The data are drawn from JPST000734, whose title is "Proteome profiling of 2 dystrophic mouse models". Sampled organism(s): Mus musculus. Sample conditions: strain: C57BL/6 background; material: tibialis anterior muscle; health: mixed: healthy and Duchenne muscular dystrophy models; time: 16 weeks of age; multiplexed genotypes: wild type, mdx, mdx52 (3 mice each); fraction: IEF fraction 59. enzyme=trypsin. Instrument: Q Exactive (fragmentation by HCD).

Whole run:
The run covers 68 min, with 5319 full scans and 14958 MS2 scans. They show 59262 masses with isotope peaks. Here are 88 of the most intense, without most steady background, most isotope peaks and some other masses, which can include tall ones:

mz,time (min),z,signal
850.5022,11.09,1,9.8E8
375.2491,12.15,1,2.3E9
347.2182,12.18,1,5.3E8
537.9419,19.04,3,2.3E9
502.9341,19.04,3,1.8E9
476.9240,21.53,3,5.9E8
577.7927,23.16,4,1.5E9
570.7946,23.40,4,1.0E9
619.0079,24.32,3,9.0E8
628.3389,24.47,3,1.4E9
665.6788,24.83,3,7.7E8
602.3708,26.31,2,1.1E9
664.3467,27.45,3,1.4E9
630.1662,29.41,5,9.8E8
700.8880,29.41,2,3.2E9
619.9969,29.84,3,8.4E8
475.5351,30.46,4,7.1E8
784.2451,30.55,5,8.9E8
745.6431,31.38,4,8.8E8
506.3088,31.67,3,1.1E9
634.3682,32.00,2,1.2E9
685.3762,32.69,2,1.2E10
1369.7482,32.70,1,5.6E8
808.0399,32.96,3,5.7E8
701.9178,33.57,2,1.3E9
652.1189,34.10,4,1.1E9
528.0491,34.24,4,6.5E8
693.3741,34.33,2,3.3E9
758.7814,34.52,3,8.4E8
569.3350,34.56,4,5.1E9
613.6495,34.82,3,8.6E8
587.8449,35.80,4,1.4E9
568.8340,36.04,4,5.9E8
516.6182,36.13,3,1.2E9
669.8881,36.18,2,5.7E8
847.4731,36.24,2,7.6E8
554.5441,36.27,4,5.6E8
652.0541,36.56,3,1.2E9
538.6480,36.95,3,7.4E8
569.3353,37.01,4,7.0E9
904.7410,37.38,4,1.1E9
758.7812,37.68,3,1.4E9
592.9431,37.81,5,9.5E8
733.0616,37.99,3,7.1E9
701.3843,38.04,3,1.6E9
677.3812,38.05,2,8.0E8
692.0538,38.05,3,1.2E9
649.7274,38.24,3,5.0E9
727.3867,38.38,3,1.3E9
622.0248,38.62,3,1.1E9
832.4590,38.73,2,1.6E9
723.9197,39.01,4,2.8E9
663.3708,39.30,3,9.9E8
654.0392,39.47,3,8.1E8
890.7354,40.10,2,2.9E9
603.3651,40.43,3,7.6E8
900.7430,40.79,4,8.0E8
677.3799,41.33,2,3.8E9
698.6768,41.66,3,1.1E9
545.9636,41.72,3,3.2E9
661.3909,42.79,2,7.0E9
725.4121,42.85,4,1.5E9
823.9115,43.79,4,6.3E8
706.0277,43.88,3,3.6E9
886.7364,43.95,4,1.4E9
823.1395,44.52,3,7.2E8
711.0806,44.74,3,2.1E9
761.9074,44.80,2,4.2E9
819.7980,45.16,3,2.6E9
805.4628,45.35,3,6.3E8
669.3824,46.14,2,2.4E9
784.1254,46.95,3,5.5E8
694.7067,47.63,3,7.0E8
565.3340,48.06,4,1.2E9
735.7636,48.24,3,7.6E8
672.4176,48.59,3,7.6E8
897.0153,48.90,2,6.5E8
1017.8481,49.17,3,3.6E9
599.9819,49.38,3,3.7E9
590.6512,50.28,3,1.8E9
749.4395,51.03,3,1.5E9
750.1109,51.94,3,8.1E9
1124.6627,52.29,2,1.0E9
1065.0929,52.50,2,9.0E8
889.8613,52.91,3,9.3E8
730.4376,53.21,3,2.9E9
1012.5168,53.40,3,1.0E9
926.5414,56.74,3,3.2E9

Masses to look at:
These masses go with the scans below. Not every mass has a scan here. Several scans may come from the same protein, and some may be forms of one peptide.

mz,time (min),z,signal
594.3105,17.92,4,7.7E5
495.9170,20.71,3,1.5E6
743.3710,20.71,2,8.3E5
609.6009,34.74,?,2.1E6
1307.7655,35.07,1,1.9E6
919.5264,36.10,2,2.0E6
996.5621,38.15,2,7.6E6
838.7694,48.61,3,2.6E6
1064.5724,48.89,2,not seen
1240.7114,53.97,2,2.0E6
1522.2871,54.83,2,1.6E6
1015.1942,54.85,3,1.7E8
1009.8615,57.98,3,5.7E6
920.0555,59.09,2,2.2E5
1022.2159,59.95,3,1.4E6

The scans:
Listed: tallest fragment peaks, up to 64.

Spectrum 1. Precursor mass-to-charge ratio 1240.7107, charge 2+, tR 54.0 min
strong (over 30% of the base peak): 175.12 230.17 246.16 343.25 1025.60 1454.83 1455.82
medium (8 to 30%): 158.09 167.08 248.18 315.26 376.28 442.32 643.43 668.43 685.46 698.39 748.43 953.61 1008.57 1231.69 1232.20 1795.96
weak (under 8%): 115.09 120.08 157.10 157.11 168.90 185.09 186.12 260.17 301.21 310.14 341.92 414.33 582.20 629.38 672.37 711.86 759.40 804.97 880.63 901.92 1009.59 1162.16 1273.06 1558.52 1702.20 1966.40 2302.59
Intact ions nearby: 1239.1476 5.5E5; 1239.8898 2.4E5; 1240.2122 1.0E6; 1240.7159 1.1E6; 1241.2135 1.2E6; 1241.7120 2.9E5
What each peak is: 175.12 is y1; 246.16 is y2; 672.37 is y6; 759.40 is y7; 1454.83 is y14; 343.25 is b1; 442.32 is b2; 685.46 is b4; 1025.60 is b7; 698.39 is b11++; 157.11 is y1-H2O; 158.09 is y1-NH3; 668.43 is b4-NH3; 1008.57 is b7-NH3; 315.26 is a1; 414.33 is a2; 1231.69 is p-NH3++; 157.10 is GV internal; 167.08 is SP-H2O internal; 185.09 is SP internal; 230.17 is cleaved tag; 1232.20 is p-NH3++ M+1; 1455.82 is y14 M+1
Candidate: (+229.16)-LVSRPQDALEGVILSPSLEAR at M+1, probability 90%
Protein: ATPase family AAA domain-containing protein 3A (Atad3a, Q925I1)

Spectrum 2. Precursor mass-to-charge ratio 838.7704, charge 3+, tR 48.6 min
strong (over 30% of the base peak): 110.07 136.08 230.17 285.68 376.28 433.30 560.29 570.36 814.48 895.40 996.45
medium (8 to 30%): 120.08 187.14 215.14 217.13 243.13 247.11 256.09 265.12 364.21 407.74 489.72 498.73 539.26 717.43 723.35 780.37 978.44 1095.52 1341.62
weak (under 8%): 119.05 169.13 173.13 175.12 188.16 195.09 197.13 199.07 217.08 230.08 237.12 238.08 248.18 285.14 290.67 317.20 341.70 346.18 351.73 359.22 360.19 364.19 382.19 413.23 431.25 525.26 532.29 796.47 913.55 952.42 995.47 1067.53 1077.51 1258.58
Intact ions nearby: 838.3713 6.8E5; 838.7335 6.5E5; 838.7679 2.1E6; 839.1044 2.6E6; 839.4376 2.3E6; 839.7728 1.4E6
What each peak is: 376.28 is y1; 433.30 is y2; 570.36 is y3; 285.68 is y3++; 717.43 is y4; 359.22 is y4++; 814.48 is y5; 407.74 is y5++; 913.55 is y6; 317.20 is b1; 431.25 is b2; 560.29 is b3; 723.35 is b4; 780.37 is b5; 895.40 is b6; 996.45 is b7; 1095.52 is b8; 1258.58 is b9; 413.23 is b2-H2O; 978.44 is b7-H2O; 1077.51 is b8-H2O; 1341.62 is b10-H2O; 532.29 is a3; 1067.53 is a8; 169.13 is VP-CO internal; 187.14 is TI-CO internal; 195.09 is HG internal; 197.13 is VP internal; 199.07 is DT-H2O internal; 215.14 is TI internal; 217.08 is DT internal; 237.12 is YT-CO internal; 243.13 is IE internal; 247.11 is YT-H2O internal; 265.12 is YT internal; 285.14 is FH internal; 346.18 is TVY-H2O internal; 364.19 is TVY internal; 382.19 is PFH internal; 110.07 is imm(H); 120.08 is imm(F); 136.08 is imm(Y); 230.17 is cleaved tag
Candidate: (+229.16)-SNEYGDTVYTIEVPFHGK(+229.16), probability 99%
Protein: StAR-related lipid transfer protein 3 (Stard3, Q61542)

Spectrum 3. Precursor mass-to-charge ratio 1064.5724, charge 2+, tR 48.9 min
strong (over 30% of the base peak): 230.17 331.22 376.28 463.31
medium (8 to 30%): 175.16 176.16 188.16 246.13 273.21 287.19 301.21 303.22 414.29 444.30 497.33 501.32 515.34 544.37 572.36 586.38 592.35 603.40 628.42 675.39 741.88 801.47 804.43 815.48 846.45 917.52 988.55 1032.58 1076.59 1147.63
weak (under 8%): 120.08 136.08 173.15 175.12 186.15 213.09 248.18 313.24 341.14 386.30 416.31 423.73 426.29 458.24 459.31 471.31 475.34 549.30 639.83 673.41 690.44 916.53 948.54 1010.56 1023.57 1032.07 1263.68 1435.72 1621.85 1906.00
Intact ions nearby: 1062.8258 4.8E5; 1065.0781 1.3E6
What each peak is: 376.28 is y1; 463.31 is y2; 592.35 is y3; 331.22 is b1; 444.30 is b2; 501.32 is b3; 572.36 is b4; 673.41 is b5; 801.47 is b6; 948.54 is b7; 1076.59 is b8; 1147.63 is b9; 675.39 is y4-CH4SO; 804.43 is y5-CH4SO; 917.52 is y6-CH4SO; 988.55 is y7-CH4SO; 1263.68 is y9-CH4SO; 426.29 is b2-H2O; 303.22 is a1; 416.31 is a2; 544.37 is a4; 1032.58 is p-CH4SO++; 120.08 is imm(F); 230.17 is cleaved tag
Candidate: (+229.16)-TLGATQFQALEM(+15.99)ESK(+229.16), probability 99%
Protein: Polyprenal reductase (Srd5a3, Q9WUP4)

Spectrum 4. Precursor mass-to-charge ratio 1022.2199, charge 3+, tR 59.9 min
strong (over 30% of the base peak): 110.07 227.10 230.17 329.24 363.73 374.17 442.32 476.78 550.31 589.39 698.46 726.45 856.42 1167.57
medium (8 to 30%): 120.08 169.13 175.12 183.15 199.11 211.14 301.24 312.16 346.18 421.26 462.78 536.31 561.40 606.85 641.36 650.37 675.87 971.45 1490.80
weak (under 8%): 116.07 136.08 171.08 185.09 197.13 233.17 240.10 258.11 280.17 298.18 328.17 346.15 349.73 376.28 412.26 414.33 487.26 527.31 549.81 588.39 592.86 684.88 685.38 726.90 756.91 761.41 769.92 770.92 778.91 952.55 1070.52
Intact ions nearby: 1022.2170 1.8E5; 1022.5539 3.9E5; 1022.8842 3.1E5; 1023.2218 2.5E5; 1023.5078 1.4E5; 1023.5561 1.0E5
What each peak is: 175.12 is y1; 421.26 is y3; 856.42 is y6; 971.45 is y7; 1070.52 is y8; 1167.57 is y9; 1490.80 is y12; 329.24 is b1; 442.32 is b2; 589.39 is b3; 726.45 is b4; 363.73 is b4++; 412.26 is b5++; 952.55 is b6; 476.78 is b6++; 550.31 is b7++; 606.85 is b8++; 650.37 is b9++; 641.36 is b9-H2O++; 684.88 is b10-H2O++; 778.91 is b12-H2O++; 301.24 is a1; 414.33 is a2; 561.40 is a3; 698.46 is a4; 169.13 is PV-CO internal; 183.15 is PL-CO internal; 185.09 is SP internal; 197.13 is PV internal; 199.11 is PE-CO internal; 211.14 is PL internal; 227.10 is PE internal; 280.17 is SPL-H2O internal; 298.18 is SPL internal; 312.16 is PVD internal; 374.17 is PEF internal; 487.26 is PEFL internal; 110.07 is imm(H); 120.08 is imm(F); 136.08 is imm(Y); 230.17 is cleaved tag
Candidate: (+229.16)-VIFHPEFLSSTSPLLPVDYE(+14.02)EFVR, probability 45%; (+229.16)-VIFHPEFLSSTSPLLPVDYEE(+14.02)FVR, probability 45%
Protein: Glycogen [starch] synthase, muscle (Gys1, Q9Z1E4)

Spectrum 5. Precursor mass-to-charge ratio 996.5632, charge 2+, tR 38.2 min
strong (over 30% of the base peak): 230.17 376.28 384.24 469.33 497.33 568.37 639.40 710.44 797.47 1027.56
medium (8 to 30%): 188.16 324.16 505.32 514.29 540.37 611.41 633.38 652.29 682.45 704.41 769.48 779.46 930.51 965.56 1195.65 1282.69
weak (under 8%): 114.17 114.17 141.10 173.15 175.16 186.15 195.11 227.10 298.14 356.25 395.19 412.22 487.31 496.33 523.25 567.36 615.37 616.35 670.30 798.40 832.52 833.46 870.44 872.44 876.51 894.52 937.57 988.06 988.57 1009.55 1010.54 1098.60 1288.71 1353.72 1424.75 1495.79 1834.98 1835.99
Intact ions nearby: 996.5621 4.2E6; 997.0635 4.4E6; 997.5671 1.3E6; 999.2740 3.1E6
What each peak is: 376.28 is y1; 505.32 is y2; 633.38 is y3; 704.41 is y4; 833.46 is y5; 930.51 is y6; 1027.56 is y7; 1098.60 is y8; 1195.65 is y9; 1282.69 is y10; 1353.72 is y11; 1424.75 is y12; 1495.79 is y13; 384.24 is b2; 497.33 is b3; 568.37 is b4; 639.40 is b5; 710.44 is b6; 797.47 is b7; 894.52 is b8; 965.56 is b9; 1288.71 is b12; 487.31 is y2-H2O; 615.37 is y3-H2O; 616.35 is y3-NH3; 1009.55 is y7-H2O; 1010.54 is y7-NH3; 779.46 is b7-H2O; 876.51 is b8-H2O; 356.25 is a2; 469.33 is a3; 540.37 is a4; 611.41 is a5; 682.45 is a6; 769.48 is a7; 937.57 is a9; 988.06 is p-NH3++; 195.11 is PP internal; 227.10 is PE internal; 298.14 is PEA internal; 324.16 is PPE internal; 395.19 is APPE internal; 523.25 is PPEAQ internal; 652.29 is PPEAQE internal; 230.17 is cleaved tag
Candidate: (+229.16)-PGLAAASPAPPEAQEK(+229.16), probability 99%
Protein: Cytochrome c oxidase copper chaperone (Cox17, P56394)

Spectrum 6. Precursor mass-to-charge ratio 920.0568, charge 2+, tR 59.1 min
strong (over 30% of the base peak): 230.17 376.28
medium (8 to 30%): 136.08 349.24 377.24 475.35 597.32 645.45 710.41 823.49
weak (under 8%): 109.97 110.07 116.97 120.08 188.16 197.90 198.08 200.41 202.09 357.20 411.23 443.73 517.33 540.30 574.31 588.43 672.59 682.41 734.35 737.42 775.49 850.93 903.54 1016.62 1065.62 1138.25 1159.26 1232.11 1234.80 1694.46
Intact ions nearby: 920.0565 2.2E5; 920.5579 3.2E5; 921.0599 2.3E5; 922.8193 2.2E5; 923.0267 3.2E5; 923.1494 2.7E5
What each peak is: 376.28 is y1; 475.35 is y2; 588.43 is y3; 645.45 is y4; 903.54 is y6; 1016.62 is y7; 377.24 is b1; 540.30 is b2; 597.32 is b3; 710.41 is b4; 823.49 is b5; 1065.62 is b7; 349.24 is a1; 682.41 is a4; 120.08 is imm(F); 136.08 is imm(Y); 230.17 is cleaved tag
Candidate: (+229.16)-FYGLLLEEGIVK(+229.16), probability 99%
Protein: non-specific serine/threonine protein kinase (Rps6ka2, A0AAQ4VMS3)

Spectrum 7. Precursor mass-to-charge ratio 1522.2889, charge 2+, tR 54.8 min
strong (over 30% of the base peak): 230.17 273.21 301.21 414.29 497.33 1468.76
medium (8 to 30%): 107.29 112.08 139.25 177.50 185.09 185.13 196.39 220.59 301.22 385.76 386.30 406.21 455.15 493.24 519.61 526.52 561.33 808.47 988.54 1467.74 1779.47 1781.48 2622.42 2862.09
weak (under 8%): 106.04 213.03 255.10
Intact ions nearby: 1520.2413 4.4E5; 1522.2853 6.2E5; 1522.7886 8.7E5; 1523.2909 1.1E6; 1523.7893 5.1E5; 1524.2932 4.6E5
What each peak is: 406.21 is y4; 493.24 is y5; 988.54 is y10; 1467.74 is y15; 301.21 is b1; 414.29 is b2; 561.33 is b3; 497.33 is b3-CH4SO; 273.21 is a1; 386.30 is a2; 185.09 is PS internal; 185.13 is AL internal; 230.17 is cleaved tag
Candidate: (+229.16)-ALM(+15.99)PALEELTFDPSSAHPSLVVSSSGR, probability 90%
Protein: Tripartite motif-containing protein 72 (Trim72, Q1XH17)

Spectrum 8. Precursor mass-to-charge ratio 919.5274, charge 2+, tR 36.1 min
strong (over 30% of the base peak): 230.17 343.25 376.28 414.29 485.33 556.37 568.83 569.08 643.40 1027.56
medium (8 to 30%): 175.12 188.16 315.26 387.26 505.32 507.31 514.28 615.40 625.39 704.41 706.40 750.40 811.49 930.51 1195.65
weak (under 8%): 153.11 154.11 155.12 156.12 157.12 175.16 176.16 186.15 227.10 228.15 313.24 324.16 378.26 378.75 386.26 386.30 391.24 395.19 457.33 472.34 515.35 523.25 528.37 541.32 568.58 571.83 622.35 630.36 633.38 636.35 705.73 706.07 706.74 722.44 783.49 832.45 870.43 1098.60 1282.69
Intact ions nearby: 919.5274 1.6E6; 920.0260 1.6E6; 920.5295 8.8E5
Relative to scan 5, this peptide measures about 154.07 Da lighter. Shared peaks include scan 5's y2, y3, y4, y6, y7, y8, y9 and y10. Shifted by that mass: that scan's b3 to 343.25 (b1 here), b4 to 414.29 (b2 here), b5 to 485.33 (b3 here), b6 to 556.37 (b4 here), b7 to 643.40 (b5 here).
What each peak is: 376.28 is y1; 505.32 is y2; 633.38 is y3; 704.41 is y4; 930.51 is y6; 1027.56 is y7; 514.28 is y7++; 1098.60 is y8; 1195.65 is y9; 1282.69 is y10; 343.25 is b1; 414.29 is b2; 485.33 is b3; 556.37 is b4; 643.40 is b5; 811.49 is b7; 625.39 is b5-H2O; 722.44 is b6-H2O; 315.26 is a1; 386.30 is a2; 457.33 is a3; 528.37 is a4; 615.40 is a5; 783.49 is a7; 227.10 is PE internal; 324.16 is PPE internal; 395.19 is APPE internal; 523.25 is PPEAQ internal; 230.17 is cleaved tag
Candidate: (+229.16)-LAAASPAPPEAQEK(+229.16), probability 99%
Protein: Cytochrome c oxidase copper chaperone (Cox17, P56394)

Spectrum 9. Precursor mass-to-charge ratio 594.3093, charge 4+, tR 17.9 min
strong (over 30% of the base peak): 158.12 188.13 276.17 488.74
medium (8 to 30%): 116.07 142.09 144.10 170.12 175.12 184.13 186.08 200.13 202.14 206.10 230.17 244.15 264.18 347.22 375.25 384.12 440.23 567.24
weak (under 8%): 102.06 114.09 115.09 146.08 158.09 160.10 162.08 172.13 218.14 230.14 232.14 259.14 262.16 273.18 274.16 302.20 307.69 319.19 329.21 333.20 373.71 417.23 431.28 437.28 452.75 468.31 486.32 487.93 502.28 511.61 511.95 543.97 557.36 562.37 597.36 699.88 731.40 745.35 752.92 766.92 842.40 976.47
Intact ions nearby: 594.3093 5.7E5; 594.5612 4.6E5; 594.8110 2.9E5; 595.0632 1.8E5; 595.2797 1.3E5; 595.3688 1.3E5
What each peak is: 175.12 is y1; 276.17 is y2; 745.35 is y7; 842.40 is y8; 699.88 is y11++; 307.69 is b3++; 976.47 is b6; 488.74 is b6++; 731.40 is b8++; 487.93 is b8+++; 766.92 is b9++; 511.61 is b9+++; 543.97 is b10+++; 158.09 is y1-NH3; 259.14 is y2-NH3; 468.31 is b2-NH3; 597.36 is b3-NH3; 557.36 is QK(+229.16)A internal; 567.24 is PPAGED internal; 102.06 is imm(E); 230.17 is cleaved tag; 511.95 is b9+++ M+1
Candidate: (+229.16)-RVEC(+57.02)SDQK(+229.16)APPAGEDTR, probability 90%
Protein: Tripartite motif-containing protein 72 (Trim72, Q1XH17)

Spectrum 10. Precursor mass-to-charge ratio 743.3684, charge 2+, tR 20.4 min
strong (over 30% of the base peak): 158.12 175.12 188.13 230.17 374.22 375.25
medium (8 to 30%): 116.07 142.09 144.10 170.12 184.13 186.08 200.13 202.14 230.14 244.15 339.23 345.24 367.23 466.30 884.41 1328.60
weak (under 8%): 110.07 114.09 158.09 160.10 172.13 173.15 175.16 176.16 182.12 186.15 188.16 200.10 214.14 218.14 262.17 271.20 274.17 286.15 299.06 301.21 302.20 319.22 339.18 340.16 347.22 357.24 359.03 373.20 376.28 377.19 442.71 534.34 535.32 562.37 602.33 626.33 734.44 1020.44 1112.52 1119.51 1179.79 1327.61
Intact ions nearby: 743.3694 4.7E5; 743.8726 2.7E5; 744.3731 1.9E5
What each peak is: 175.12 is y1; 374.22 is y3; 602.33 is y5; 1020.44 is y8; 1119.51 is y9; 367.23 is b1; 466.30 is b2; 626.33 is b3; 884.41 is b5; 442.71 is b5++; 1112.52 is b7; 158.09 is y1-NH3; 286.15 is y2-NH3; 339.23 is a1; 110.07 is imm(H); 230.17 is cleaved tag
Candidate: (+229.16)-HVC(+57.02)EELDAQR, probability 99%
Protein: Golgin subfamily A member 4 (Golga4, Q91VW5)

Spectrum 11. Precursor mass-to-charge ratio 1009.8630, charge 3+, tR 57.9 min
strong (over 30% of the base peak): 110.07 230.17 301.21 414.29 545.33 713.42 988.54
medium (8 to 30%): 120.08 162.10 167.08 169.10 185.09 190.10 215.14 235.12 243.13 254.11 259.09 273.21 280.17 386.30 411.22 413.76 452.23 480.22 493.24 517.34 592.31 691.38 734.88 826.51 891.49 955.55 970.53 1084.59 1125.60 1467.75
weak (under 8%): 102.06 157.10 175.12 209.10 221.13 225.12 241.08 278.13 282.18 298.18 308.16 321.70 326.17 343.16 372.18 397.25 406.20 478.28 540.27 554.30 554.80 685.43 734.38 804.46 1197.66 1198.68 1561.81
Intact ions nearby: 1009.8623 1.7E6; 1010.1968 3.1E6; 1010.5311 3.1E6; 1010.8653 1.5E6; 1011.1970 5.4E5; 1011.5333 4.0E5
Compared with scan 7, the neutral mass is about 16.00 Da lighter. The peaks in common include scan 7's b1, b2, y4, y5, y10 and y15. Shifted by that mass: scan 7's b3 to 545.33.
What each peak is: 175.12 is y1; 406.20 is y4; 493.24 is y5; 592.31 is y6; 691.38 is y7; 804.46 is y8; 891.49 is y9; 988.54 is y10; 1125.60 is y11; 1467.75 is y15; 734.38 is y15++; 301.21 is b1; 414.29 is b2; 545.33 is b3; 713.42 is b5; 826.51 is b6; 955.55 is b7; 1084.59 is b8; 970.53 is y10-H2O; 554.30 is y11-H2O++; 273.21 is a1; 386.30 is a2; 517.34 is a3; 685.43 is a5; 157.10 is PS-CO internal; 167.08 is PS-H2O internal; 169.10 is PA internal; 185.09 is PS internal; 209.10 is AH internal; 215.14 is LT internal; 225.12 is LE-H2O internal; 235.12 is HP internal; 241.08 is EE-H2O internal; 243.13 is LE internal; 259.09 is EE internal; 280.17 is PSL-H2O internal; 282.18 is PAL internal; 298.18 is PSL internal; 343.16 is PSSA internal; 372.18 is LEE internal; 397.25 is PSLV internal; 411.22 is PALE internal; 480.22 is PSSAH internal; 540.27 is PALEE internal; 102.06 is imm(E); 110.07 is imm(H); 120.08 is imm(F); 230.17 is cleaved tag; 554.80 is y11-H2O++ M+1; 734.88 is y15++ M+1
Candidate: (+229.16)-ALMPALEELTFDPSSAHPSLVVSSSGR, probability 99%
Protein: Tripartite motif-containing protein 72 (Trim72, Q1XH17)

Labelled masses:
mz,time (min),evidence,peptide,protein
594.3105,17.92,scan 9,(+229.16)-RVEC(+57.02)SDQK(+229.16)APPAGEDTR,Trim72
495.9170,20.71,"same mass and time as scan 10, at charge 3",(+229.16)-HVC(+57.02)EELDAQR,Golga4
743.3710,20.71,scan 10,(+229.16)-HVC(+57.02)EELDAQR,Golga4
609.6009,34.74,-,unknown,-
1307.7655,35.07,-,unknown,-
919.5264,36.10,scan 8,(+229.16)-LAAASPAPPEAQEK(+229.16),Cox17
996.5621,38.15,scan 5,(+229.16)-PGLAAASPAPPEAQEK(+229.16),Cox17
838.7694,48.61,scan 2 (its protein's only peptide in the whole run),(+229.16)-SNEYGDTVYTIEVPFHGK(+229.16),Stard3 (rests on one peptide)
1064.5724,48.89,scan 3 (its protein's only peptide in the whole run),(+229.16)-TLGATQFQALEM(+15.99)ESK(+229.16),Srd5a3 (rests on one peptide)
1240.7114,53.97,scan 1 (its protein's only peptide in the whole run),(+229.16)-LVSRPQDALEGVILSPSLEAR at M+1,Atad3a (rests on one peptide)
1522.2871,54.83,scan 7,(+229.16)-ALM(+15.99)PALEELTFDPSSAHPSLVVSSSGR,Trim72
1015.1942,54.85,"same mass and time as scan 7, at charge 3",(+229.16)-ALM(+15.99)PALEELTFDPSSAHPSLVVSSSGR,Trim72
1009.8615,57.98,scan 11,(+229.16)-ALMPALEELTFDPSSAHPSLVVSSSGR,Trim72
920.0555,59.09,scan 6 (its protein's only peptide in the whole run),(+229.16)-FYGLLLEEGIVK(+229.16),Rps6ka2 (rests on one peptide)
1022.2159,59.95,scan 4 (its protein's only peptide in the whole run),(+229.16)-VIFHPEFLSSTSPLLPVDYE(+14.02)EFVR (site uncertain),Gys1 (rests on one peptide)

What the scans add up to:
- Scans 5 and 8: 2 peptides of Cytochrome c oxidase copper chaperone (Cox17, P56394). These scans cover residues 2-17 of its 63 residues.
- Scans 7, 9 and 11: 2 peptides of Tripartite motif-containing protein 72 (Trim72, Q1XH17). These scans cover residues 283-326 of its 477 residues.